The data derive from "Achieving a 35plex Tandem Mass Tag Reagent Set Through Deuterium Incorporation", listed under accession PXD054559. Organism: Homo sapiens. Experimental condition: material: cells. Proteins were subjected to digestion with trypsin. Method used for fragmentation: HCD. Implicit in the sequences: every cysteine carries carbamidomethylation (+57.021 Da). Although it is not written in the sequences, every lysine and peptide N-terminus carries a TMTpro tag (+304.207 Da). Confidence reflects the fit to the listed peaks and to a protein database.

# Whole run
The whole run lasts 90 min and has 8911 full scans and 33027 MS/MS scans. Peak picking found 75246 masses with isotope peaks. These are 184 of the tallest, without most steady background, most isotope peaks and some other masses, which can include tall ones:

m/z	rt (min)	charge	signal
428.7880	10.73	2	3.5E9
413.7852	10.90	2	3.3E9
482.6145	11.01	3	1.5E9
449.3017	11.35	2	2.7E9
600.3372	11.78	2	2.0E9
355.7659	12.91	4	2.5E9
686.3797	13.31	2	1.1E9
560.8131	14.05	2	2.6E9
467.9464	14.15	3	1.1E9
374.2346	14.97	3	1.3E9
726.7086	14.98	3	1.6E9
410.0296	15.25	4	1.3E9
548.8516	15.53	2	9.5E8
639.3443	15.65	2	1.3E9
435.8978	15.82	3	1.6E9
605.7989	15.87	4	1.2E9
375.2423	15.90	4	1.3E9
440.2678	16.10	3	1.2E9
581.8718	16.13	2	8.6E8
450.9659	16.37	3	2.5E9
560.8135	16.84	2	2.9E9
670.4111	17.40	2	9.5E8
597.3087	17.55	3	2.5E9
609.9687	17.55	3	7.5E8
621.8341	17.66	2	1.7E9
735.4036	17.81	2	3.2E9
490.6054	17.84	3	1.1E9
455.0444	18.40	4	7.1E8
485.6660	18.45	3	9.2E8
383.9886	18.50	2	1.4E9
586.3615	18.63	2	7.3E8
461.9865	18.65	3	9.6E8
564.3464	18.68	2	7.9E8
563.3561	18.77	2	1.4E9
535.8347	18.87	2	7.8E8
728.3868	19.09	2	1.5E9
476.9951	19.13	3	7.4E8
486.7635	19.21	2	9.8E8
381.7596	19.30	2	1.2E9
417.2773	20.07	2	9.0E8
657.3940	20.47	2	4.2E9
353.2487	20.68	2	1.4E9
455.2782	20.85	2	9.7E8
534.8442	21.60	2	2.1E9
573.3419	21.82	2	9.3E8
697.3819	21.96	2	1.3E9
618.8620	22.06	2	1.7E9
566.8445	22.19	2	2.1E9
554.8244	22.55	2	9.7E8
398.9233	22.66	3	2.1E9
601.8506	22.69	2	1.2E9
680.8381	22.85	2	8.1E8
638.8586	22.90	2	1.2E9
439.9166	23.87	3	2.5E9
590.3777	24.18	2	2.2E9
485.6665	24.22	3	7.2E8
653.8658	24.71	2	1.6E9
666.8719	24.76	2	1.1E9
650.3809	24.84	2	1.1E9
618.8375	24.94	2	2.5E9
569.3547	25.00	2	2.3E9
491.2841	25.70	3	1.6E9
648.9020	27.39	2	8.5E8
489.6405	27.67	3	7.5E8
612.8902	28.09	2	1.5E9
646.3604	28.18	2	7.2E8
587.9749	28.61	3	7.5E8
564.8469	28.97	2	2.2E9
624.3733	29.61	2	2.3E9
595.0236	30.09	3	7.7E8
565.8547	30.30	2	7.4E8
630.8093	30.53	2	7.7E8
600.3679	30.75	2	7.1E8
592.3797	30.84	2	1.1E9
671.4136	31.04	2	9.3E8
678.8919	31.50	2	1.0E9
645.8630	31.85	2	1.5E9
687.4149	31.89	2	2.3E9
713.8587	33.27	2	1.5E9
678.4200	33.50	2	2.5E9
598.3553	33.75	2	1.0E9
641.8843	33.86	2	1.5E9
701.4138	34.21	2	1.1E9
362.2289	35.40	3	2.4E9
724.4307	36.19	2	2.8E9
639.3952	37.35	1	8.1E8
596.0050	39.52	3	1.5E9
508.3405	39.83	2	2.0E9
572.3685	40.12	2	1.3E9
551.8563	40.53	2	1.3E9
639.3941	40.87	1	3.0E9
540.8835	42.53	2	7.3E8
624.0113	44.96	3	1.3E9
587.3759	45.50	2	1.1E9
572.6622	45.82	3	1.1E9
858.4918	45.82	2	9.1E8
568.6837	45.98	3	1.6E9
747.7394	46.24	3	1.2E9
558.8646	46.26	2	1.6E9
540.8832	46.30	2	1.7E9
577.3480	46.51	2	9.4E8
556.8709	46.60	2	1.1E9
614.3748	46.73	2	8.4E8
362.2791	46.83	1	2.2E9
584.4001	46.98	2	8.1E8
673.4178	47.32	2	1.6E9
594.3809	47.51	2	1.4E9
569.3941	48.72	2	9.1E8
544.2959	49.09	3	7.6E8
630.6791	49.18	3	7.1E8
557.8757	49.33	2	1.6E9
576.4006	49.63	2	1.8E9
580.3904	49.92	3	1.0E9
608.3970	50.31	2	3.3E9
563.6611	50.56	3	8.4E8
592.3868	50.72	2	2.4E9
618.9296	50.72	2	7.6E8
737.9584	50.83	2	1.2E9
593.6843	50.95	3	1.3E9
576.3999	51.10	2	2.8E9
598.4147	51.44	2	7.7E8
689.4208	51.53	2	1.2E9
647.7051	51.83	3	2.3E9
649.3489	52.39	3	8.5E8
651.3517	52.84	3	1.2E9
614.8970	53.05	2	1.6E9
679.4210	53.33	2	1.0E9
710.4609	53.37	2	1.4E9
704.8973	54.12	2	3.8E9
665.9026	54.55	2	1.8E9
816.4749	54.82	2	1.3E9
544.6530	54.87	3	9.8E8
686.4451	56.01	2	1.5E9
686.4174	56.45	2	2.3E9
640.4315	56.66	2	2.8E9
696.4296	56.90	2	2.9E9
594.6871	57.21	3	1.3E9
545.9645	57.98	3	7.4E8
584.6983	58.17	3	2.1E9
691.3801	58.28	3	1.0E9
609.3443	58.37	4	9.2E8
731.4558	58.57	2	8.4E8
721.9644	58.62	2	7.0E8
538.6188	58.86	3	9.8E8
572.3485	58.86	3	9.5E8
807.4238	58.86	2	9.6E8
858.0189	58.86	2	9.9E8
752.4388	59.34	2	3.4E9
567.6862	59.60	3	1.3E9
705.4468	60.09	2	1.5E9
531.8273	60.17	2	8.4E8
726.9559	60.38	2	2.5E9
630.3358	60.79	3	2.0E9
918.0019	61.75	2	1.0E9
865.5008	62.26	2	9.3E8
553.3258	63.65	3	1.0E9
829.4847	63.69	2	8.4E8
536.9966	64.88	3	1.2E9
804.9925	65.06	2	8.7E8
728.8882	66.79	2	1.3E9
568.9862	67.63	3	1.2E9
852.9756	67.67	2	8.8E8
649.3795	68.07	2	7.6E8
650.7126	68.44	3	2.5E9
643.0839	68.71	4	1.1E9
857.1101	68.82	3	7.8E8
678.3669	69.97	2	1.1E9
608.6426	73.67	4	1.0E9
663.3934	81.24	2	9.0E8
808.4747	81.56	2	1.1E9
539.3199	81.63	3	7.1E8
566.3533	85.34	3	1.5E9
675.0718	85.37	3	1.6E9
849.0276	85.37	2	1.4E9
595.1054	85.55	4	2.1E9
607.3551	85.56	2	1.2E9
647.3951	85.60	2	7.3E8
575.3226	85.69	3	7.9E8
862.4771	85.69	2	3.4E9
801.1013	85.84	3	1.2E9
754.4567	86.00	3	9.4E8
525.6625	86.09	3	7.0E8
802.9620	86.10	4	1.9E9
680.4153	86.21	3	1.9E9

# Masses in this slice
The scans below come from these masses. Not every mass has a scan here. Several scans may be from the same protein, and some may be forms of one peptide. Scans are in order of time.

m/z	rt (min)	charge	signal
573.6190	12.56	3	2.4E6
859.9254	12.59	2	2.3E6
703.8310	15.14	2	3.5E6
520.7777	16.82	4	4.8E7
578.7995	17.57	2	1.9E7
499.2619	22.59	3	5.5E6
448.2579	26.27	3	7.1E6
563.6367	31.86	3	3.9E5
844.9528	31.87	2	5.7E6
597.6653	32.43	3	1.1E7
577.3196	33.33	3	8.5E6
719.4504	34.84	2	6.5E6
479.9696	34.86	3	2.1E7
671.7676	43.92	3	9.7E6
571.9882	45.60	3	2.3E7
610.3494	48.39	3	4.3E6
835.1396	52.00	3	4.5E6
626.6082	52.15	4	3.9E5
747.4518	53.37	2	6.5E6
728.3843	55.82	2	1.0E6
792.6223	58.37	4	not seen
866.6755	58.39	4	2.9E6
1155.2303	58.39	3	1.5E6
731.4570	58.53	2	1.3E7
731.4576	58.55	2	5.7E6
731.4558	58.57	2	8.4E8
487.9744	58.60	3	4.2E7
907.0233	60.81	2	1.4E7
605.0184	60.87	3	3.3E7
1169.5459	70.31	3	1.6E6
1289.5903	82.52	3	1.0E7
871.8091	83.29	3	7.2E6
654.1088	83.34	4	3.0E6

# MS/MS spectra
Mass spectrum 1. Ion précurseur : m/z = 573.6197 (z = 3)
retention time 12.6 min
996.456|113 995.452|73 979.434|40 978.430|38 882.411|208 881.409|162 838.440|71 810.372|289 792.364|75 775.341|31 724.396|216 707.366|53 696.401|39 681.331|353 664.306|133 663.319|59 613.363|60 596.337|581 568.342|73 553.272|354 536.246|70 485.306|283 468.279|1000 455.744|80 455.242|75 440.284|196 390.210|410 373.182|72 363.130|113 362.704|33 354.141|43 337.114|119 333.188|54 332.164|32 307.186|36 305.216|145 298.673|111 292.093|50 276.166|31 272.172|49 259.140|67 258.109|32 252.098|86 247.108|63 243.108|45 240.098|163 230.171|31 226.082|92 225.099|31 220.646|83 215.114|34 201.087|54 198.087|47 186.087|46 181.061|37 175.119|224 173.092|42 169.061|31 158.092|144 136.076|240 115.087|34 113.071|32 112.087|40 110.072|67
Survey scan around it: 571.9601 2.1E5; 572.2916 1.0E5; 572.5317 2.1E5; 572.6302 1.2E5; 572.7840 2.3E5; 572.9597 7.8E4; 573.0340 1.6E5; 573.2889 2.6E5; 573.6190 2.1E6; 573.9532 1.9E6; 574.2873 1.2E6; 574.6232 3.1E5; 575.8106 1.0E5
Peak annotations: 112.087: imm R-NH3 | 136.076: imm Y | 158.092: y1-NH3 | 173.092: internal-AE-CO | 175.119: y1 | 186.087: internal-NA | 201.087: internal-AE | 215.114: internal-QN-CO | 240.098: internal-EQ-H2O | 243.108: internal-QN | 258.109: internal-EQ | 259.140: y2-NH3 | 276.166: y2 | 305.216: whole tag | 332.164: y6-H2O++ | 333.188: y3 | 373.182: y4-NH3 | 390.210: y4 | 440.284: a1 | 468.279: b1 | 536.246: y5-NH3 | 553.272: y5 | 568.342: a2 | 596.337: b2 | 663.319: y6-H2O | 664.306: y6-NH3 | 681.331: y6 | 696.401: a3 | 707.366: b3-NH3 | 724.396: b3 | 792.364: y7-H2O | 810.372: y7 | 838.440: b4 | 881.409: y8 | 978.430: y9-NH3 | 979.434: y9-NH3 isotope | 995.452: y9
Top candidate: YQQNAEQYGGTR (near certain)
From: Histone-lysine N-methyltransferase SETD2 (SETD2, Q9BYW2)

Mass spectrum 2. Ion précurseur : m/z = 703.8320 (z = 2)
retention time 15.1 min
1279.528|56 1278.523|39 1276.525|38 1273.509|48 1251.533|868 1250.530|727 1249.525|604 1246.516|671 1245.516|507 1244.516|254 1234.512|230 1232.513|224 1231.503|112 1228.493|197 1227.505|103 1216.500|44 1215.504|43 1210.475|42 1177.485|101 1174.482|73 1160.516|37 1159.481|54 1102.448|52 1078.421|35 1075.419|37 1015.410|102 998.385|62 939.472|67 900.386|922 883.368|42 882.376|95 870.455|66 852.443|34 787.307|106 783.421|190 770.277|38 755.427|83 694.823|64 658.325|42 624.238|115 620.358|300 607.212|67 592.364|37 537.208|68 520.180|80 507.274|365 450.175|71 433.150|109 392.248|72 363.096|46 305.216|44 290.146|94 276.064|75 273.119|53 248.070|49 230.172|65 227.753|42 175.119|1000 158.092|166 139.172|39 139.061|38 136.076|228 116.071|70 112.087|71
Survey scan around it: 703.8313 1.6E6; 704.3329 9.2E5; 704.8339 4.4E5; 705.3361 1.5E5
Peak annotations: 112.087: imm R-NH3 | 136.076: imm Y | 158.092: y1-NH3 | 175.119: y1 | 248.070: internal-SC | 273.119: y2-NH3 | 276.064: internal-CD | 290.146: y2 | 305.216: whole tag | 363.096: internal-SCD | 392.248: b1 | 433.150: y3-NH3 | 450.175: y3 | 507.274: b2 | 520.180: y4-NH3 | 537.208: y4 | 592.364: a3 | 607.212: y5-NH3 | 620.358: b3 | 624.238: y5 | 694.823: precursor-H2O++ | 755.427: a4 | 770.277: y6-NH3 | 783.421: b4 | 787.307: y6 | 852.443: b5-H2O | 870.455: b5 | 882.376: y7-H2O | 883.368: y7-NH3 | 900.386: y7 | 939.472: b6-H2O | 998.385: y8-NH3 | 1015.410: y8
Top candidate: SDLYSSCDR (near certain)
From: RNA binding motif protein, X-linked-like-1 (RBMXL1, Q96E39)

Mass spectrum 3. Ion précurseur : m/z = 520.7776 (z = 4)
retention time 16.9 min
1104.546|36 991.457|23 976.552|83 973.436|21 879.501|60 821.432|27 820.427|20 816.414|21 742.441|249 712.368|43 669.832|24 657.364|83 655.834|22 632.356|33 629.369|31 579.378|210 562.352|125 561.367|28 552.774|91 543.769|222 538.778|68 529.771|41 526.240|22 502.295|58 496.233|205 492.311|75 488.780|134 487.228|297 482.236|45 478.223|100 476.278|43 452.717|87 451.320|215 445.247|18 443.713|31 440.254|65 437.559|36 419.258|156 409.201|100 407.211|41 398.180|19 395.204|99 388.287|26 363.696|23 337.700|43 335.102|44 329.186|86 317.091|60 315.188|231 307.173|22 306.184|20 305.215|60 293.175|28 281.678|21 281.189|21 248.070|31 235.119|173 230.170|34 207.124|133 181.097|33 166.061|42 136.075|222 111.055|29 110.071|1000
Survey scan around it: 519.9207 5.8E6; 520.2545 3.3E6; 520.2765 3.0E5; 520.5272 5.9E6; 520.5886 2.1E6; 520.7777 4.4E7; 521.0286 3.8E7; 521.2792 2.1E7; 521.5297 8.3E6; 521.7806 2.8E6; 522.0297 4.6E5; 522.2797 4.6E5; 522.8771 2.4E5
Peak annotations: 110.071: imm H | 136.075: imm Y | 207.124: internal-PH-CO | 235.119: internal-PH | 248.070: internal-CS | 281.678: y2-NH3++ | 305.215: whole tag | 317.091: internal-CSS-H2O | 329.186: b3++ | 335.102: internal-CSS | 398.180: internal-PHY | 409.201: b4++ | 419.258: b1 | 440.254: y4++ | 443.713: b5-H2O++ | 451.320: y1 | 452.717: b5++ | 487.228: b6-H2O++ | 488.780: y5++ | 492.311: a2 | 496.233: b6++ | 502.295: b2-H2O | 526.240: internal-PHYQ | 543.769: b7-H2O++ | 552.774: b7++ | 561.367: y2-H2O | 562.352: y2-NH3 | 579.378: y2 | 629.369: a3 | 632.356: y8++ | 657.364: b3 | 669.832: b9++ | 712.368: y9++ | 742.441: y3 | 879.501: y4 | 976.552: y5 | 991.457: b6 | 1104.546: b7
Top candidate: NTHCSSLPHYQK (near certain)
From: Matrin-3 (MATR3, P43243)

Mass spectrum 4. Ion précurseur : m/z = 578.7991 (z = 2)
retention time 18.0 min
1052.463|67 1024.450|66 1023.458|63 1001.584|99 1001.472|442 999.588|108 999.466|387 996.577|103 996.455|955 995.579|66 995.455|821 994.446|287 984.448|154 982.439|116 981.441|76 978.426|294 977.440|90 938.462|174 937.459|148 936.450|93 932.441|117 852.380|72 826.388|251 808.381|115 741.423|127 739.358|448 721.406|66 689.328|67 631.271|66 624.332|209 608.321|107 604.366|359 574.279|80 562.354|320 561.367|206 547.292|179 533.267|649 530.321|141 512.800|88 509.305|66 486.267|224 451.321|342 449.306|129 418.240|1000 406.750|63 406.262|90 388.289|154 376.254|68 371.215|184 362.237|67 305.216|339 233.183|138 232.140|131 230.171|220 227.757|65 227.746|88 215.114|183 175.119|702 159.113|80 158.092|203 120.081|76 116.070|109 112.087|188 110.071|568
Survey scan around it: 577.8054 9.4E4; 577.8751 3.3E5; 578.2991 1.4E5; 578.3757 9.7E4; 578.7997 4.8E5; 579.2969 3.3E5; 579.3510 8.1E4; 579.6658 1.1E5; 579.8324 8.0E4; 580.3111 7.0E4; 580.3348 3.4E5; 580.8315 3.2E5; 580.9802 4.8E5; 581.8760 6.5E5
Peak annotations: 112.087: imm R-NH3 | 120.081: imm F | 158.092: y1-NH3 | 175.119: y1 | 215.114: y2-NH3 | 232.140: y2 | 305.216: whole tag | 362.237: b1 | 418.240: y4 | 509.305: b2 | 533.267: y5 | 624.332: b3 | 631.271: y6-NH3 | 739.358: b4 | 808.381: b5-H2O | 826.388: b5
Top candidate: GFDDSVGR (near certain)
From: Nonsense-mediated mRNA decay factor SMG8 (SMG8, Q8ND04)

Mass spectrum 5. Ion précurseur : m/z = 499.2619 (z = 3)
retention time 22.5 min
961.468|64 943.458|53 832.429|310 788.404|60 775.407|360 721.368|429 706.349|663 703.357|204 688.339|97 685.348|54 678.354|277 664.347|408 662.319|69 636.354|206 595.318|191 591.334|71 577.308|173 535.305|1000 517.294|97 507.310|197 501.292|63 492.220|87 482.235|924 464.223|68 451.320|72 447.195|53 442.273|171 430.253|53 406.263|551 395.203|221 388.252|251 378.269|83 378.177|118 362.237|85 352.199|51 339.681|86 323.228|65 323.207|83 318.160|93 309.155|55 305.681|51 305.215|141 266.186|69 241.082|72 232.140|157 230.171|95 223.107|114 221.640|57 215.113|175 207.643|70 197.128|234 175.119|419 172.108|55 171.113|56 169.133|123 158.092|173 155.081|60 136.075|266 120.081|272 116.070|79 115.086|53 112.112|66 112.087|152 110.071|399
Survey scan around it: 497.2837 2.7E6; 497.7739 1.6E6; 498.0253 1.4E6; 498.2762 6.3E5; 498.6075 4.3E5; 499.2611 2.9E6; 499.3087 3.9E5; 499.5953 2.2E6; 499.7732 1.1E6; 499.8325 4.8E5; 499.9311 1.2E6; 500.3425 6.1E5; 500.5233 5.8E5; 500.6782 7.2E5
Peak annotations: 112.087: imm R-NH3 | 136.075: imm Y | 155.081: internal-GP | 158.092: y1-NH3 | 169.133: internal-T(-h2o)L-CO | 175.119: y1 | 197.128: internal-T(-h2o)L | 215.113: y2-NH3 | 232.140: y2 | 305.215: whole tag | 339.681: y6++ | 378.177: y3-NH3 | 378.269: a1 | 395.203: y3 | 406.263: b1 | 464.223: y4-H2O | 482.235: y4 | 507.310: a2 | 517.294: b2-H2O | 535.305: b2 | 577.308: y5-H2O | 595.318: y5 | 636.354: a3 | 664.347: b3 | 678.354: y6 | 703.357: b4-H2O | 721.368: b4 | 775.407: y7 | 832.429: y8 | 943.458: y9-H2O | 961.468: y9
Top candidate: TEEGPT(-h2o)LSYGR (very likely) or TEEGPTLS(-h2o)YGR (long shot)
From: Matrin-3 (MATR3, P43243)

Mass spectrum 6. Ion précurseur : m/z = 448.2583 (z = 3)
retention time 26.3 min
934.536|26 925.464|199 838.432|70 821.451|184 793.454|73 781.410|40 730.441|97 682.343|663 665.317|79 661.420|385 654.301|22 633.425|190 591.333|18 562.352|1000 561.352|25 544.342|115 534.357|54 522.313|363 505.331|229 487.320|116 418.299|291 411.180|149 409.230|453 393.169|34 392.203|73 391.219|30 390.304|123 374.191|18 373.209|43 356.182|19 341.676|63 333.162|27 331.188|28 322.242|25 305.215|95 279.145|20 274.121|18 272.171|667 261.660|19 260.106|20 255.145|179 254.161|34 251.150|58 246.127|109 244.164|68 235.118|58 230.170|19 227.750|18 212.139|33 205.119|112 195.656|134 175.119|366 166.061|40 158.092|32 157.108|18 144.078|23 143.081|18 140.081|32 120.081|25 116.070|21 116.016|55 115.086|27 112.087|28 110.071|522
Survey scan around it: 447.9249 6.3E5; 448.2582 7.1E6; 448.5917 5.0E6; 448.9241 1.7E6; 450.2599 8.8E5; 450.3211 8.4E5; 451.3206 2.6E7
Peak annotations: 110.071: imm H | 112.087: imm R-NH3 | 157.108: y1-H2O | 158.092: y1-NH3 | 175.119: y1 | 205.119: y3++ | 235.118: internal-HP | 246.127: internal-CI-CO | 251.150: internal-IH | 254.161: y2-H2O | 255.145: y2-NH3 | 260.106: internal-VC | 261.660: y4++ | 272.171: y2 | 274.121: internal-CI | 305.215: whole tag | 333.162: y5-NH3++ | 341.676: y5++ | 390.304: a1 | 391.219: y3-H2O | 392.203: y3-NH3 | 409.230: y3 | 411.180: internal-CIH | 418.299: b1 | 487.320: b2-H2O | 505.331: b2 | 522.313: y4 | 534.357: a3 | 544.342: b3-H2O | 562.352: b3 | 633.425: a4 | 661.420: b4 | 665.317: y5-NH3 | 682.343: y5 | 781.410: y6 | 793.454: a5 | 821.451: b5 | 838.432: y7 | 925.464: y8 | 934.536: b6
Top candidate: ISGVCIHPR (near certain)
From: Cyanocobalamin reductase / alkylcobalamin dealkylase (MMACHC, Q9Y4U1)

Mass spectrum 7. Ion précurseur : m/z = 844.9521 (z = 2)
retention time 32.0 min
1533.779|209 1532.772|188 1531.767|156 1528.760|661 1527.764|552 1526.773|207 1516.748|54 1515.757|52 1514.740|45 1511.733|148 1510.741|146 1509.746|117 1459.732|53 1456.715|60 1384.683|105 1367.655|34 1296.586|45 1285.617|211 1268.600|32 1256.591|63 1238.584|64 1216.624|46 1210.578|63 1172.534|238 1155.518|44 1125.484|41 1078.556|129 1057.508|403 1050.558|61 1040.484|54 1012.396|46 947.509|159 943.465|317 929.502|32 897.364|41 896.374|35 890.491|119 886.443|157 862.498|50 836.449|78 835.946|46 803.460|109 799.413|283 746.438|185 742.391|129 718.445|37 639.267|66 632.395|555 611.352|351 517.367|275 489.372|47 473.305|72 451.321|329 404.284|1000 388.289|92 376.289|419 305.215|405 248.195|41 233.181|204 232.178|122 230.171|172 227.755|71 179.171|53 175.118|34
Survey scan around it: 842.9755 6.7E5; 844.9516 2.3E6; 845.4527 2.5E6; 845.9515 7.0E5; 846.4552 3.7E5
Peak annotations: 305.215: whole tag | 376.289: a1 | 404.284: b1 | 451.321: y1 | 489.372: a2 | 517.367: b2 | 611.352: y2 | 632.395: b3 | 718.445: a4 | 742.391: y3 | 746.438: b4 | 799.413: y4 | 803.460: b5 | 835.946: precursor-H2O++ | 836.449: precursor-H2O++ isotope | 862.498: a6 | 886.443: y5 | 890.491: b6 | 929.502: b7-H2O | 943.465: y6 | 947.509: b7 | 1040.484: y7-NH3 | 1050.558: a8 | 1057.508: y7 | 1078.556: b8 | 1155.518: y8-NH3 | 1172.534: y8 | 1238.584: b9 | 1268.600: y9-NH3 | 1285.617: y9
Top candidate: VIDNGSGMCK (near certain)
From: Actin, cytoplasmic 2 (ACTG1, P63261) (or a close relative)

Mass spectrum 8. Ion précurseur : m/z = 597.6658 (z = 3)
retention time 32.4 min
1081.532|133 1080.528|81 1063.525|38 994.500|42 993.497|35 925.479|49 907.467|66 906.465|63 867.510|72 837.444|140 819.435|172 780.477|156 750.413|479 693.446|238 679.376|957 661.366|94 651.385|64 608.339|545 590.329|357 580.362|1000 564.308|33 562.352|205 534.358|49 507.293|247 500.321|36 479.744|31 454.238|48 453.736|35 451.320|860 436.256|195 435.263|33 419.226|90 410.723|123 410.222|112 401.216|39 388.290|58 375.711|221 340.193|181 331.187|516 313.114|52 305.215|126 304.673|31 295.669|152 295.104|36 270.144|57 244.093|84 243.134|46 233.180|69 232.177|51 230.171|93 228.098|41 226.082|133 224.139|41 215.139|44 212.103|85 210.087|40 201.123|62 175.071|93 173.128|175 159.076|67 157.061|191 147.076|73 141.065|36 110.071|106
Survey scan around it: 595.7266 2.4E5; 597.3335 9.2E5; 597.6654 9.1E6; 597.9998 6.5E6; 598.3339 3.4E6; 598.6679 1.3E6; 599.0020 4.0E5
Peak annotations: 141.065: internal-AS-H2O | 147.076: internal-SS-CO | 157.061: internal-SS-H2O | 159.076: internal-AS | 173.128: internal-SL-CO | 175.071: internal-SS | 201.123: internal-SL | 215.139: internal-LE-CO | 243.134: internal-LE | 305.215: whole tag | 436.256: b1 | 451.320: y1 | 507.293: b2 | 562.352: y2-H2O | 580.362: y2 | 590.329: b3-H2O | 608.339: b3 | 651.385: a4 | 661.366: b4-H2O | 679.376: b4 | 693.446: y3 | 750.413: b5 | 780.477: y4 | 819.435: b6-H2O | 837.444: b6 | 867.510: y5 | 906.465: b7-H2O | 907.467: b7-H2O isotope | 993.497: b8-H2O | 994.500: b8-H2O isotope | 1080.528: b9-H2O
Top candidate: MATAASSSSLEK (near certain)
From: Actin, cytoplasmic 2 (ACTG1, P63261) (or a close relative)

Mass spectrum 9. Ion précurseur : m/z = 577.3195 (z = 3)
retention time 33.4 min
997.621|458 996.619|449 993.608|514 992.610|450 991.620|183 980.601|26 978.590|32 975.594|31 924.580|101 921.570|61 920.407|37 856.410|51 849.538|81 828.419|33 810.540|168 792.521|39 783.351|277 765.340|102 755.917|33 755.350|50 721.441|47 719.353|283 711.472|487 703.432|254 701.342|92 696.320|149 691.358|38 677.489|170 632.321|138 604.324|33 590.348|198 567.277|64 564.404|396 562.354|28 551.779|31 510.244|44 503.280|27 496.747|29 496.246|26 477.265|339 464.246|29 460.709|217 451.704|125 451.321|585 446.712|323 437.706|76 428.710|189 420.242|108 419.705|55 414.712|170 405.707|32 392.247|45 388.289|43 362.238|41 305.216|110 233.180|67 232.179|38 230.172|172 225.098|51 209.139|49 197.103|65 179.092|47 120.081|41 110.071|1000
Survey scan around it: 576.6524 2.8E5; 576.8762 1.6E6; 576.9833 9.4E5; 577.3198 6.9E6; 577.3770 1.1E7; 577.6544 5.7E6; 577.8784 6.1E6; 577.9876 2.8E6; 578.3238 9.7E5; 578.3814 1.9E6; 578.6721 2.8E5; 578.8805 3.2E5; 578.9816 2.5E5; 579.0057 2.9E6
Peak annotations: 110.071: imm H | 120.081: imm F | 305.216: whole tag | 392.247: a1 | 420.242: b1 | 451.321: y1 | 451.704: b5-H2O++ | 460.709: b5++ | 503.280: b2-CH4SO | 510.244: b6++ | 564.404: y2 | 567.277: b2 | 632.321: b3-CH4SO | 696.320: b3 | 711.472: y3 | 719.353: b4-CH4SO | 765.340: b4-H2O | 783.351: b4 | 810.540: y4 | 856.410: b5-CH4SO | 920.407: b5
Top candidate: DM(ox)ESHVFLK (near certain)
From: Mediator of RNA polymerase II transcription subunit 15 (MED15, Q96RN5)

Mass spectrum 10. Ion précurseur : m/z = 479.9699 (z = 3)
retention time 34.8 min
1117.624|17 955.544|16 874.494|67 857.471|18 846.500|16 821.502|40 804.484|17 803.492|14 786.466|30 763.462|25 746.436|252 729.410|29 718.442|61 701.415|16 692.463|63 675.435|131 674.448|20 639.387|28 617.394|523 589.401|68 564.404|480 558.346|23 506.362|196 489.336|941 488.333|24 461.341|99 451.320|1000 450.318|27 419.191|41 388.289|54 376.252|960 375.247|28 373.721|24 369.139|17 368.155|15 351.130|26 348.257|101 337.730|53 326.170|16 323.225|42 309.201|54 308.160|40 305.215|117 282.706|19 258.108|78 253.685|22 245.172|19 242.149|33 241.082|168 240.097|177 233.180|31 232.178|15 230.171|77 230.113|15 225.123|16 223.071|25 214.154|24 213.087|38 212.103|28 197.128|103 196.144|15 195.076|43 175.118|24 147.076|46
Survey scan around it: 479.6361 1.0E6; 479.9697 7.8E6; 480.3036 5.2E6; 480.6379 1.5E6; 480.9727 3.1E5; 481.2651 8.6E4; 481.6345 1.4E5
Peak annotations: 214.154: internal-LQ-CO | 230.113: internal-QE-CO | 240.097: internal-QE-H2O | 242.149: internal-LQ | 258.108: internal-QE | 282.706: y2++ | 305.215: whole tag | 348.257: a1 | 376.252: b1 | 451.320: y1 | 461.341: a2 | 489.336: b2 | 564.404: y2 | 589.401: a3 | 617.394: b3 | 674.448: y3-H2O | 675.435: y3-NH3 | 692.463: y3 | 718.442: a4 | 729.410: b4-NH3 | 746.436: b4 | 803.492: y4-H2O | 804.484: y4-NH3 | 821.502: y4 | 846.500: a5 | 857.471: b5-NH3 | 874.494: b5
Top candidate: ALQEQLK (near certain)
From: Protein MCM10 homolog (MCM10, Q7L590)

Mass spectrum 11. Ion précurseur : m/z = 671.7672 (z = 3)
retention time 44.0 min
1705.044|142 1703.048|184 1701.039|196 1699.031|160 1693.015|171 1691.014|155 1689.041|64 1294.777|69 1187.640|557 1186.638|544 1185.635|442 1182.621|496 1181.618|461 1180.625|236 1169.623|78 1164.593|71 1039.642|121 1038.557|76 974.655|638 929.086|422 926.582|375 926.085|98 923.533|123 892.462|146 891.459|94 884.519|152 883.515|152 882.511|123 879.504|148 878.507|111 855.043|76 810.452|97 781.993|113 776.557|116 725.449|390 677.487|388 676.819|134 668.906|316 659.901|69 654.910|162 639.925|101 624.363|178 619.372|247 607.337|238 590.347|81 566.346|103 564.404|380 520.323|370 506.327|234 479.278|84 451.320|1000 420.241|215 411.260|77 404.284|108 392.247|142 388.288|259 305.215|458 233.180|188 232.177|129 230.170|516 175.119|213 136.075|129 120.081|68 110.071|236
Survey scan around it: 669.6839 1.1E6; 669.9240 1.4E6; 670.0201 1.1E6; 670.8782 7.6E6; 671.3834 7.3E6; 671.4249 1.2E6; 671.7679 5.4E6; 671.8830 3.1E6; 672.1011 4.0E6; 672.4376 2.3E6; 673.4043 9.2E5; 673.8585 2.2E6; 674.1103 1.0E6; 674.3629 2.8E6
Peak annotations: 305.215: whole tag | 392.247: b1 | 411.260: internal-PTVL | 451.320: y1 | 479.278: b2 | 520.323: b4++ | 564.404: y2 | 607.337: b3 | 619.372: b6++ | 659.901: b7-H2O++ | 668.906: b7++ | 677.487: y3 | 725.449: b8++ | 776.557: y4 | 781.993: b9++ | 974.655: y6 | 1039.642: b4
Top candidate: SSQKPTVLIK (near certain)
From: Cytoplasmic dynein 2 intermediate chain 2 (DYNC2I2, Q96EX3)

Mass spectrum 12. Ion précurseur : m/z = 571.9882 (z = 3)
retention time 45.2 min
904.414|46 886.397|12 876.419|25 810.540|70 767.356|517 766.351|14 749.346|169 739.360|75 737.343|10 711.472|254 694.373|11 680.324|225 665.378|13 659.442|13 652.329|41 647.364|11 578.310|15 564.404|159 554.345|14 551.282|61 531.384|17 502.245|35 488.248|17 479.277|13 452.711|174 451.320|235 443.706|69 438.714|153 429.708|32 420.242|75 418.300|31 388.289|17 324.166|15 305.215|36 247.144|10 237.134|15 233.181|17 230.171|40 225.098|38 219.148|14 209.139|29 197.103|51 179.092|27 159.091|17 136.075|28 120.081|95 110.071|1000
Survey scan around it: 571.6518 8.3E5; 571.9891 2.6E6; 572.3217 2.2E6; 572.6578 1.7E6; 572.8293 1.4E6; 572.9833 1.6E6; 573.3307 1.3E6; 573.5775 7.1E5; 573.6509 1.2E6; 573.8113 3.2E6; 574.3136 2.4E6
Compared with scan 9, the neutral mass is about 15.99 Da lighter. Shared peaks include scan 9's b1, y1, y2, y3 and y4. Moved by the same mass, divided by the ion's charge: scan 9's b2 to 551.282, b3 to 680.324, b4 to 767.356, b5 to 904.414, b5++ to 452.711.
Peak annotations: 110.071: imm H | 120.081: imm F | 197.103: internal-SH-CO | 209.139: internal-HV-CO | 219.148: internal-VF-CO | 225.098: internal-SH | 237.134: internal-HV | 247.144: internal-VF | 305.215: whole tag | 324.166: internal-SHV | 420.242: b1 | 443.706: b5-H2O++ | 451.320: y1 | 452.711: b5++ | 502.245: b6++ | 551.282: b2 | 564.404: y2 | 652.329: a3 | 680.324: b3 | 711.472: y3 | 739.360: a4 | 749.346: b4-H2O | 767.356: b4 | 810.540: y4 | 876.419: a5 | 886.397: b5-H2O | 904.414: b5
Top candidate: DMESHVFLK (near certain)
From: Mediator of RNA polymerase II transcription subunit 15 (MED15, Q96RN5)

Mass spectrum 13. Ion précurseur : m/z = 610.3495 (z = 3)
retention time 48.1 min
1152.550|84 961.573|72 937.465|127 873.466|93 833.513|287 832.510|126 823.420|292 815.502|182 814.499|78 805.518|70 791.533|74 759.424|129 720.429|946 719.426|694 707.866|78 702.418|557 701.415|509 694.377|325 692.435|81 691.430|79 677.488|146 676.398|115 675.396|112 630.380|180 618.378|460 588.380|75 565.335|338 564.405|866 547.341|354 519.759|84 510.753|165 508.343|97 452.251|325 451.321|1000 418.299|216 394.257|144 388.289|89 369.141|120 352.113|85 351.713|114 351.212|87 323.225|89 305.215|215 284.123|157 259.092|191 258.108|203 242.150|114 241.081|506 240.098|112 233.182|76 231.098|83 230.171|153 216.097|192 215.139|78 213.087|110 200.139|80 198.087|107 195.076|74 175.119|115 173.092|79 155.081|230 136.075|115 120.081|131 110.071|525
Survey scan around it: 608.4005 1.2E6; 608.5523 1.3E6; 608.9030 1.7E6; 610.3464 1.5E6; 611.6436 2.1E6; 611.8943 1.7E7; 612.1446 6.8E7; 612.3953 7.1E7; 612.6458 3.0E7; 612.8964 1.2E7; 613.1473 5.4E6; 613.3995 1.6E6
Peak annotations: 305.215: whole tag | 451.321: y1 | 452.251: b1 | 564.405: y2 | 565.335: b2 | 630.380: b3-CH4SO | 677.488: y3 | 694.377: b3 | 759.424: b4-CH4SO | 791.533: y4 | 823.420: b4 | 873.466: b5-CH4SO | 937.465: b5 | 1152.550: b7
Top candidate: M(ox)LEENTNILK (near certain)
From: Tropomodulin-3 (TMOD3, Q9NYL9)

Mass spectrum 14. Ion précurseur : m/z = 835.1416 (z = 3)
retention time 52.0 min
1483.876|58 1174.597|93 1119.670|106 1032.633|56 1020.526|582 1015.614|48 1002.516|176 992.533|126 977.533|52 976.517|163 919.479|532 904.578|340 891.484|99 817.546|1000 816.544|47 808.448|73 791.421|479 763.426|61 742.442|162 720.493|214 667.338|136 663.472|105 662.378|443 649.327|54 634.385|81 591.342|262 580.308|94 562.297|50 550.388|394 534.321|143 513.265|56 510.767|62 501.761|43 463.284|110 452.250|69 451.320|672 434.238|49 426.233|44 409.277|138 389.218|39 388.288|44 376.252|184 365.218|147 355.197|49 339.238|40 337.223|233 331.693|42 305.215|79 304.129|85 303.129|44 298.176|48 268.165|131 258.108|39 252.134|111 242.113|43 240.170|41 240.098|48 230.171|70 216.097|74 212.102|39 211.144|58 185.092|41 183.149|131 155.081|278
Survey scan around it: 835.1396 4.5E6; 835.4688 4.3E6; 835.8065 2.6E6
Peak annotations: 155.081: internal-PG | 183.149: internal-PL-CO | 185.092: internal-SP | 211.144: internal-PL | 216.097: internal-SQ | 240.098: internal-EQ-H2O | 242.113: internal-SPG | 252.134: internal-PGP | 258.108: internal-EQ | 268.165: internal-GPL | 298.176: internal-PLS | 303.129: internal-SQS | 305.215: whole tag | 355.197: internal-GPLS | 365.218: internal-PGPL | 376.252: b1 | 409.277: y5++ | 426.233: internal-PLSQ | 451.320: y1 | 452.250: internal-PGPLS | 463.284: b2 | 513.265: internal-PLSQS | 534.321: b3 | 550.388: y2 | 580.308: internal-PGPLSQ | 591.342: b4 | 634.385: a5 | 662.378: b5 | 663.472: y3 | 720.493: y4 | 742.442: y12++ | 763.426: a6 | 791.421: b6 | 817.546: y5 | 891.484: a7 | 904.578: y6 | 919.479: b7 | 992.533: a8 | 1002.516: b8-H2O | 1015.614: y7-NH3 | 1020.526: b8 | 1032.633: y7 | 1119.670: y8 | 1174.597: b10 | 1483.876: y12
Top candidate: ASAGAEQTPGPLSQSPGLVK (near certain)
From: Histone-lysine N-methyltransferase, H3 lysine-36 specific (NSD1, Q96L73)

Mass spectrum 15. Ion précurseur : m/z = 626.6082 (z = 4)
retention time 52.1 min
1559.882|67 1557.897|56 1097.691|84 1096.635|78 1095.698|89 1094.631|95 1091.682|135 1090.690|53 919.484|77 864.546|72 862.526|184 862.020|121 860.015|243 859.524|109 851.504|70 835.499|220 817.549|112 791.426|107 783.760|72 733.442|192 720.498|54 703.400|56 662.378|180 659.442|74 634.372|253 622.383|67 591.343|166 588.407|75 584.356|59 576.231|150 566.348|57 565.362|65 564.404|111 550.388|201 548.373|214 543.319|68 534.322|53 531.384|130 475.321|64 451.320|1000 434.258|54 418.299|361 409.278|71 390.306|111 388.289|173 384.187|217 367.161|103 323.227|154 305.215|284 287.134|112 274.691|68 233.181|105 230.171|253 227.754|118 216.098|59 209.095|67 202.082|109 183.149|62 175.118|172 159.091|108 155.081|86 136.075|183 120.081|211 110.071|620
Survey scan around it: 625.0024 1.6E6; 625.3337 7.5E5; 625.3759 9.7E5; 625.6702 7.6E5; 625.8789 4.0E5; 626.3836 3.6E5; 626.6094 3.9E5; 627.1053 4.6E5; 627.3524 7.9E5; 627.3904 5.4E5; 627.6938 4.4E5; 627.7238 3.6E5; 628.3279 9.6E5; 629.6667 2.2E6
Same neutral mass as scan 14, at another charge and at about the same time. The peaks in common include scan 14's b5, b6, b7, y1, y2, y4, y5 and y5++.
Peak annotations: 216.098: internal-SAG | 287.134: internal-SAGA | 305.215: whole tag | 384.187: internal-QTPG | 409.278: y5++ | 451.320: y1 | 534.322: b3 | 550.388: y2 | 591.343: b4 | 662.378: b5 | 720.498: y4 | 733.442: y12-H2O++ | 791.426: b6 | 817.549: y5 | 919.484: b7
Top candidate: ASAGAEQTPGPLSQSPGLVK (very likely)
From: Histone-lysine N-methyltransferase, H3 lysine-36 specific (NSD1, Q96L73)

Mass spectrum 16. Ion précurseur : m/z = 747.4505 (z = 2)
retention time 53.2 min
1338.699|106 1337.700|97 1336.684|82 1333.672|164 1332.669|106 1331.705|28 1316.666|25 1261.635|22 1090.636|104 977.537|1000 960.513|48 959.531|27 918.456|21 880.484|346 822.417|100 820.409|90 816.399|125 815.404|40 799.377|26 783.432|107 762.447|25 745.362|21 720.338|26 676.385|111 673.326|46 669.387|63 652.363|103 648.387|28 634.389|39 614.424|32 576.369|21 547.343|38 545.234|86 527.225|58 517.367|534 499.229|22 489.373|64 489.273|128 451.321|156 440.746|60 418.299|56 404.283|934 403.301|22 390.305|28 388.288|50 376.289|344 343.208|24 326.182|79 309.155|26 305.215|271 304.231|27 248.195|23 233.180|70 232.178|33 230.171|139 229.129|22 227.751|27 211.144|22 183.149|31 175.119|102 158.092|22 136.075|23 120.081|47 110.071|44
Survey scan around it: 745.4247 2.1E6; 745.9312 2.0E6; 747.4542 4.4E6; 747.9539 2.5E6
Peak annotations: 183.149: internal-LP-CO | 211.144: internal-LP | 305.215: whole tag | 309.155: internal-PPN | 376.289: a1 | 404.283: b1 | 440.746: y4++ | 451.321: y1 | 489.273: y5++ | 489.373: a2 | 517.367: b2 | 527.225: internal-PPNW(diox) | 614.424: b3 | 652.363: y2-NH3 | 669.387: y2 | 783.432: y3 | 880.484: y4 | 960.513: y5-NH3 | 977.537: y5
Top candidate: VLPPNW(diox)K (very likely)
From: Histone-lysine N-methyltransferase SETD2 (SETD2, Q9BYW2) (or a close relative)

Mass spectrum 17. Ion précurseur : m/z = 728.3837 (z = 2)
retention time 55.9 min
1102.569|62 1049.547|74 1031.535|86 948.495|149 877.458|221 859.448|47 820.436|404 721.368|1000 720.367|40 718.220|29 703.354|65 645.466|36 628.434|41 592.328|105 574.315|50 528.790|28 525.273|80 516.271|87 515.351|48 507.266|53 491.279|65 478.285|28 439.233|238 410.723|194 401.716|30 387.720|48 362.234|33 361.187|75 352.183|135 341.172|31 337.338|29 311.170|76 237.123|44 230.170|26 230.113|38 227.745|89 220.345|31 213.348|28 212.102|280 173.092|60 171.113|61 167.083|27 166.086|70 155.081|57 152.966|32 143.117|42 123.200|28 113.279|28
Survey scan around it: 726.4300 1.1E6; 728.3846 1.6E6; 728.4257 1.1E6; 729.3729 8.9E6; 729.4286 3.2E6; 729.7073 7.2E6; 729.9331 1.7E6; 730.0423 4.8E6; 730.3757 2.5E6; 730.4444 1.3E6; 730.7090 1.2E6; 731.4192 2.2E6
Peak annotations: 143.117: internal-AV-CO | 155.081: internal-AT-H2O | 166.086: y1 | 171.113: internal-AV | 173.092: internal-AT | 212.102: internal-GAT-H2O | 230.113: internal-GAT | 237.123: y2 | 362.234: b1 | 491.279: b2 | 574.315: b3-H2O | 592.328: b3 | 703.354: b4-H2O | 721.368: b4 | 820.436: b5 | 859.448: b6-H2O | 877.458: b6 | 948.495: b7 | 1031.535: b8-H2O | 1049.547: b8 | 1102.569: b9-H2O
Top candidate: GETEVGATAVAF (near certain)
From: Cytoplasmic dynein 2 intermediate chain 2 (DYNC2I2, Q96EX3)

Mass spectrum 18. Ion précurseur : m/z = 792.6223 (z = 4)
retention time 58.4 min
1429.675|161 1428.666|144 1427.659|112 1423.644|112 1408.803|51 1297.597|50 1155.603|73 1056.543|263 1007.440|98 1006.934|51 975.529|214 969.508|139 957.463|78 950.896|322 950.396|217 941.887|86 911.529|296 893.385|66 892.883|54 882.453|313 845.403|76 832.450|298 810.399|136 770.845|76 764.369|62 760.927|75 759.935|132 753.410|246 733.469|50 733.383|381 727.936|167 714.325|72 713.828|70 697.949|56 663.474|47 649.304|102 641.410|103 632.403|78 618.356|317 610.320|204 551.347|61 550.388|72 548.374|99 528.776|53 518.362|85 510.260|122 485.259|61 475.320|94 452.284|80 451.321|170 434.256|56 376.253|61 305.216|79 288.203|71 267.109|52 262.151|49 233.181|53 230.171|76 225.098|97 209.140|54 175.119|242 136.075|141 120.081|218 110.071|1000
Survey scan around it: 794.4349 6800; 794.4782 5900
Peak annotations: 110.071: imm H | 120.081: imm F | 136.075: imm Y | 175.119: y1 | 225.098: internal-SH | 262.151: y2 | 267.109: internal-EH | 305.216: whole tag | 452.284: b1 | 485.259: y9++ | 510.260: b6++ | 528.776: y10++ | 551.347: b2 | 618.356: y6 | 649.304: b8++ | 713.828: b9++ | 714.325: b9++ isotope | 733.383: y7 | 753.410: b4 | 770.845: b10++ | 832.450: y8 | 882.453: b5 | 892.883: b12++ | 893.385: b12++ isotope | 941.887: b13-NH3++ | 950.396: b13++ | 950.896: b13++ isotope | 969.508: y9 | 1006.934: b14++ | 1007.440: b14++ isotope | 1056.543: y10 | 1155.603: y11 | 1297.597: b8
Top candidate: FVSDEHYDENEDDLVSHVDGSVISR (near certain)
From: Nectin-3 (NECTIN3, Q9NQS3)

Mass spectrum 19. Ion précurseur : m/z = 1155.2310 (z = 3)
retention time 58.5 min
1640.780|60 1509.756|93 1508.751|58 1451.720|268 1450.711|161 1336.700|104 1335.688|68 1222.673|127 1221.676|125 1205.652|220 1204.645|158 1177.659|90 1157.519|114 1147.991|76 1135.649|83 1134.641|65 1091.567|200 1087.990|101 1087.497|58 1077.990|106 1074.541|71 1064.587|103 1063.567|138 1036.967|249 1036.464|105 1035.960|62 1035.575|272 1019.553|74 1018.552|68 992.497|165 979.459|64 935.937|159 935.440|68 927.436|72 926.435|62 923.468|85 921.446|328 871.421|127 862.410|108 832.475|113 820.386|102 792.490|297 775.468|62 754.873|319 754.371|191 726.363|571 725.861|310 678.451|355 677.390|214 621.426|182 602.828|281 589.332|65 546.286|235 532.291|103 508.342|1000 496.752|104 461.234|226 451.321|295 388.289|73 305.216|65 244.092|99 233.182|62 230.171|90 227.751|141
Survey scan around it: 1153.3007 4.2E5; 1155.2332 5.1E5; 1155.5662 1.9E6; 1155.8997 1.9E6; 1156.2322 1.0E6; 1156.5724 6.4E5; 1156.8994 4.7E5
Peak annotations: 244.092: internal-NE | 305.216: whole tag | 451.321: y1 | 461.234: b5++ | 496.752: b6++ | 508.342: y2 | 546.286: b7++ | 602.828: b8++ | 621.426: y3 | 677.390: b3 | 678.451: y4 | 725.861: b10++ | 754.371: b11++ | 754.873: b11++ isotope | 775.468: y5-NH3 | 792.490: y5 | 992.497: b6 | 1018.552: y7-NH3 | 1019.553: y7-NH3 isotope | 1035.575: y7 | 1035.960: b16++ | 1036.464: b16++ isotope | 1036.967: b16++ 2nd isotope | 1063.567: a7 | 1074.541: b7-NH3 | 1091.567: b7 | 1134.641: y8 | 1135.649: y8 isotope | 1204.645: b8 | 1205.652: b8 isotope | 1221.676: y9 | 1222.673: y9 isotope | 1335.688: b9 | 1336.700: b9 isotope | 1450.711: b10 | 1451.720: b10 isotope
Top candidate: RTDEDAVLMDGMTESDTASVNENGLGK (near certain)
From: a variant or close relative of RNA-binding protein FXR1 (FXR1, P51114)

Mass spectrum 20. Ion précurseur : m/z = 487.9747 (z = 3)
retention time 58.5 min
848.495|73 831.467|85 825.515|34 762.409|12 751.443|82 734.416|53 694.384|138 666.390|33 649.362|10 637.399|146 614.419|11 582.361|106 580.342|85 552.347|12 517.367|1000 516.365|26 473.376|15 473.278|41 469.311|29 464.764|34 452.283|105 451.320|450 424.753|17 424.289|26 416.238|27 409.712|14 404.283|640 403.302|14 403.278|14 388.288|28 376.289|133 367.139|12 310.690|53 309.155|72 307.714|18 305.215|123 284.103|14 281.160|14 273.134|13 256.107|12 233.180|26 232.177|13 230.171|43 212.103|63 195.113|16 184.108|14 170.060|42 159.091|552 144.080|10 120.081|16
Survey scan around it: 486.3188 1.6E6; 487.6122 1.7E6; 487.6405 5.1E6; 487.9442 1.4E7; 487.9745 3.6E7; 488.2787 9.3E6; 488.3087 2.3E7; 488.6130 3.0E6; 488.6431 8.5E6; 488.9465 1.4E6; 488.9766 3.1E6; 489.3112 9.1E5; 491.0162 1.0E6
Against scan 16, the neutral mass is about 31.98 Da lighter. The peaks in common include scan 16's b1, b2, b3 and y1. Shifted by that mass, divided by the ion's charge: that scan's y2 to 637.399, y3 to 751.443, y4 to 848.495, y4++ to 424.753, y5++ to 473.278.
Peak annotations: 159.091: imm W | 184.108: internal-PN-CO | 195.113: internal-PP | 212.103: internal-PN | 305.215: whole tag | 309.155: internal-PPN | 310.690: y2-NH3++ | 376.289: a1 | 404.283: b1 | 416.238: y4-NH3++ | 424.753: y4++ | 451.320: y1 | 464.764: y5-NH3++ | 473.278: y5++ | 517.367: b2 | 614.419: b3 | 637.399: y2 | 734.416: y3-NH3 | 751.443: y3 | 825.515: b5 | 831.467: y4-NH3 | 848.495: y4
Top candidate: VLPPNWK (near certain)
From: Histone-lysine N-methyltransferase SETD2 (SETD2, Q9BYW2) (or a close relative)

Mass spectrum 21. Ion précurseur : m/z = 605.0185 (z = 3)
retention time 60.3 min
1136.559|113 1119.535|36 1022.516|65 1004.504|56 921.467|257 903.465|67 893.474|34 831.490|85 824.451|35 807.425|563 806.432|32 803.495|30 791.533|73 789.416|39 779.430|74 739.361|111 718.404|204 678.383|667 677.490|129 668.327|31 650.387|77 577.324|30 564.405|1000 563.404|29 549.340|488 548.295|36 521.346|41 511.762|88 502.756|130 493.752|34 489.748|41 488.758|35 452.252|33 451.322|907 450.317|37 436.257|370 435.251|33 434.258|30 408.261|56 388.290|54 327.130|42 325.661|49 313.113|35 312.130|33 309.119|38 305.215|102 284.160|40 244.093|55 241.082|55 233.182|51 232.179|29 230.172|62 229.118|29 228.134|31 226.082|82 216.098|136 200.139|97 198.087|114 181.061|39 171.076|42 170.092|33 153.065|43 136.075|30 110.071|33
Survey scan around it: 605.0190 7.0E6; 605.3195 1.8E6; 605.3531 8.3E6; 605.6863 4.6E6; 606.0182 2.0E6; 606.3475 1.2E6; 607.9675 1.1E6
Against scan 13, the neutral mass is about 15.99 Da lighter. Shared peaks include that scan's y1, y2, y3 and y4. Shifted by that mass: scan 13's b1 to 436.257, b2 to 549.340, b3 to 678.383, b4 to 807.425, b5 to 921.467.
Peak annotations: 198.087: internal-NT-H2O | 200.139: internal-NI-CO | 216.098: internal-NT | 226.082: internal-EN-H2O | 228.134: internal-NI | 244.093: internal-EN | 305.215: whole tag | 408.261: a1 | 436.257: b1 | 451.322: y1 | 521.346: a2 | 549.340: b2 | 564.405: y2 | 650.387: a3 | 677.490: y3 | 678.383: b3 | 779.430: a4 | 789.416: b4-H2O | 791.533: y4 | 807.425: b4 | 893.474: a5 | 903.465: b5-H2O | 921.467: b5 | 1004.504: b6-H2O | 1022.516: b6 | 1119.535: b7-NH3 | 1136.559: b7
Top candidate: MLEENTNILK (near certain)
From: Tropomodulin-3 (TMOD3, Q9NYL9)

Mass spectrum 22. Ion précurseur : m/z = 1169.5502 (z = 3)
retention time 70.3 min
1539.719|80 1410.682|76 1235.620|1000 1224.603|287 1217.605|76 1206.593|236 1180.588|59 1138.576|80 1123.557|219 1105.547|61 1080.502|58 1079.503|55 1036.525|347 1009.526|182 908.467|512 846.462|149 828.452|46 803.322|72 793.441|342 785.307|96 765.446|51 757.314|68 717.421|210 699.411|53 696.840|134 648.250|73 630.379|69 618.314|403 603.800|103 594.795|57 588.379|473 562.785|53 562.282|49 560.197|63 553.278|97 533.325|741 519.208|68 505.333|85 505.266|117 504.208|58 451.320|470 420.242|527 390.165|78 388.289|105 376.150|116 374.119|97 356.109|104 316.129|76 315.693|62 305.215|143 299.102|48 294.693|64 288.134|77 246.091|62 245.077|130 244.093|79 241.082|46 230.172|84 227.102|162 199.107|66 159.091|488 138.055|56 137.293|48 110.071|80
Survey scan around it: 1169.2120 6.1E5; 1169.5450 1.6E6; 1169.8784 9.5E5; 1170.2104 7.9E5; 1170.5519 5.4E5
Peak annotations: 110.071: imm H | 159.091: imm W | 199.107: internal-PE-CO | 227.102: internal-PE | 244.093: internal-DQ | 245.077: internal-ED | 246.091: internal-MN | 288.134: internal-TW | 294.693: y2++ | 305.215: whole tag | 316.129: internal-WE | 356.109: internal-EED-H2O | 374.119: internal-EED | 376.150: internal-PYD | 390.165: internal-PEY | 420.242: b1 | 451.320: y1 | 504.208: internal-PYDQ | 505.266: y5++ | 505.333: a2 | 519.208: internal-PEYE | 533.325: b2 | 560.197: internal-WEED | 588.379: y2 | 618.314: y7++ | 630.379: b3 | 648.250: internal-PEYEE | 699.411: y3-H2O | 717.421: y3 | 765.446: a4 | 785.307: internal-PEYEEH | 793.441: b4 | 828.452: y4-H2O | 846.462: y4 | 908.467: b5 | 1009.526: y5 | 1036.525: b6 | 1105.547: b7-H2O | 1123.557: b7 | 1138.576: y6 | 1206.593: b8-H2O | 1217.605: y7-H2O | 1224.603: b8 | 1235.620: y7 | 1410.682: b9 | 1539.719: b10
Top candidate: DLPYDQSTWEEDEMNIPEYEEHK via the M+1 peak (near certain)
From: Chromodomain-helicase-DNA-binding protein 3 (CHD3, Q12873)

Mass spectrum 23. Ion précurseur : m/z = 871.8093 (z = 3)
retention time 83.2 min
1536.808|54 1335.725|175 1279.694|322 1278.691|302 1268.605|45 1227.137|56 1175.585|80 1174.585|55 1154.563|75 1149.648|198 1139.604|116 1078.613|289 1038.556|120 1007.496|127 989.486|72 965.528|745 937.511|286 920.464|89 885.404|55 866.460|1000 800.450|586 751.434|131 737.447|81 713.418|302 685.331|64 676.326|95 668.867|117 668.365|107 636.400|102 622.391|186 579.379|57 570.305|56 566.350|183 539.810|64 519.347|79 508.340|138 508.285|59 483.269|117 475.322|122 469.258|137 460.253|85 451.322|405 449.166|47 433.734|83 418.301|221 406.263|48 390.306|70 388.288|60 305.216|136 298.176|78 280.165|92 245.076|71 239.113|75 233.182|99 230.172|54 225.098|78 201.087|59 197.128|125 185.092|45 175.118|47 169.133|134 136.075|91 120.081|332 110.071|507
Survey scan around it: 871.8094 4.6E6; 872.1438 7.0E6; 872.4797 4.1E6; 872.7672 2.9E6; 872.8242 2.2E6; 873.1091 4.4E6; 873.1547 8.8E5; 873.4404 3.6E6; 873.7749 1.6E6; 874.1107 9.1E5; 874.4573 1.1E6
Peak annotations: 110.071: imm H | 120.081: imm F | 169.133: internal-PV-CO | 197.128: internal-PV | 201.087: internal-AE | 225.098: internal-HS | 239.113: internal-TH | 245.076: internal-ED | 280.165: internal-PVT-H2O | 298.176: internal-PVT | 305.216: whole tag | 390.306: a1 | 418.301: b1 | 449.166: internal-GFED | 451.322: y1 | 460.253: y5-H2O++ | 469.258: y5++ | 475.322: b2 | 566.350: y2 | 570.305: y7++ | 622.391: b3 | 668.365: y9++ | 668.867: y9++ isotope | 713.418: y3 | 751.434: b4 | 800.450: y4 | 866.460: b5 | 937.511: y5 | 965.528: b6 | 1038.556: y6 | 1078.613: b7 | 1139.604: y7 | 1149.648: b8 | 1278.691: b9 | 1279.694: b9 isotope | 1335.725: y9
Top candidate: LGFEDVIAEPVTTHSFDK (near certain)
From: Caveolin-2 (CAV2, P51636)

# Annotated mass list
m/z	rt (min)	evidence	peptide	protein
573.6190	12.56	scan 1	YQQNAEQYGGTR	SETD2
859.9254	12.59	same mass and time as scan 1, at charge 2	YQQNAEQYGGTR	SETD2
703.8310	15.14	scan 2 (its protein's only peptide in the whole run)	SDLYSSCDR	RBMXL1 (rests on one peptide)
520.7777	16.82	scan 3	NTHCSSLPHYQK	MATR3
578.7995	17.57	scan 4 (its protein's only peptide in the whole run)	GFDDSVGR	SMG8 (rests on one peptide)
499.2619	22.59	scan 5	TEEGPT(-h2o)LSYGR (site uncertain)	MATR3
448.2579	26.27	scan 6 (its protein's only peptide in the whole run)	ISGVCIHPR	MMACHC (rests on one peptide)
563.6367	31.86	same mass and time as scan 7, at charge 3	VIDNGSGMCK	ACTG1 (or a close relative)
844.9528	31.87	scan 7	VIDNGSGMCK	ACTG1 (or a close relative)
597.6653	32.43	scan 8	MATAASSSSLEK	ACTG1 (or a close relative)
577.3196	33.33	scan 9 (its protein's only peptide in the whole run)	DM(ox)ESHVFLK	MED15 (rests on one peptide)
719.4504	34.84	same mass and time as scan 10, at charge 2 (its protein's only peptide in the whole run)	ALQEQLK	MCM10 (rests on one peptide)
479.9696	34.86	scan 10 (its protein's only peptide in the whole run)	ALQEQLK	MCM10 (rests on one peptide)
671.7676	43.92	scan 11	SSQKPTVLIK	DYNC2I2
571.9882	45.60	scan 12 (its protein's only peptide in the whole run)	DMESHVFLK	MED15 (rests on one peptide)
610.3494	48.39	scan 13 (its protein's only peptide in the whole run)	M(ox)LEENTNILK	TMOD3 (rests on one peptide)
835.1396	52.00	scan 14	ASAGAEQTPGPLSQSPGLVK	NSD1
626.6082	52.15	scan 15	ASAGAEQTPGPLSQSPGLVK	NSD1
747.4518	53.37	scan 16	VLPPNW(diox)K	SETD2 (or a close relative)
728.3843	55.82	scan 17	GETEVGATAVAF	DYNC2I2
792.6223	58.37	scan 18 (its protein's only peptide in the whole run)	FVSDEHYDENEDDLVSHVDGSVISR	NECTIN3 (rests on one peptide)
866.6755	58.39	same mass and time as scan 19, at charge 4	RTDEDAVLMDGMTESDTASVNENGLGK	a variant or close relative of FXR1
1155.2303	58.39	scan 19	RTDEDAVLMDGMTESDTASVNENGLGK	a variant or close relative of FXR1
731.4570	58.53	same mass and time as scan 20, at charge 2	VLPPNWK	SETD2 (or a close relative)
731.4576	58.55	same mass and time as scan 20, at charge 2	VLPPNWK	SETD2 (or a close relative)
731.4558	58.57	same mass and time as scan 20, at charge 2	VLPPNWK	SETD2 (or a close relative)
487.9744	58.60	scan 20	VLPPNWK	SETD2 (or a close relative)
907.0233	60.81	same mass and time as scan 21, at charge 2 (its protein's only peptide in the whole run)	MLEENTNILK	TMOD3 (rests on one peptide)
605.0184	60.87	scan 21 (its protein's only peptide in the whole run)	MLEENTNILK	TMOD3 (rests on one peptide)
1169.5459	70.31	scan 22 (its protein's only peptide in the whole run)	DLPYDQSTWEEDEMNIPEYEEHK via the M+1 peak	CHD3 (rests on one peptide)
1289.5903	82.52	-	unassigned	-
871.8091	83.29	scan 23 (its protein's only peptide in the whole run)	LGFEDVIAEPVTTHSFDK	CAV2 (rests on one peptide)
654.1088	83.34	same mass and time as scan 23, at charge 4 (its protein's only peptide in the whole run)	LGFEDVIAEPVTTHSFDK	CAV2 (rests on one peptide)

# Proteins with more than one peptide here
- Scans 1, 16 and 20: 2 peptides of Histone-lysine N-methyltransferase SETD2 (SETD2, Q9BYW2). These scans cover residues 1286-1297 and 2390-2396 of its 2564 residues. 1 of the peptides could also come from a close relative.
- Scans 3 and 5: 2 peptides of Matrin-3 (MATR3, P43243). These scans cover residues 150-160 and 818-829 of its 847 residues.
- Scans 7 and 8: 2 peptides of Actin, cytoplasmic 2 (ACTG1, P63261). These scans cover residues 9-18 and 227-238 of its 375 residues. Each could also come from a close relative.
- Scans 11 and 17: 2 peptides of Cytoplasmic dynein 2 intermediate chain 2 (DYNC2I2, Q96EX3). These scans cover residues 331-342 and 468-477 of its 536 residues.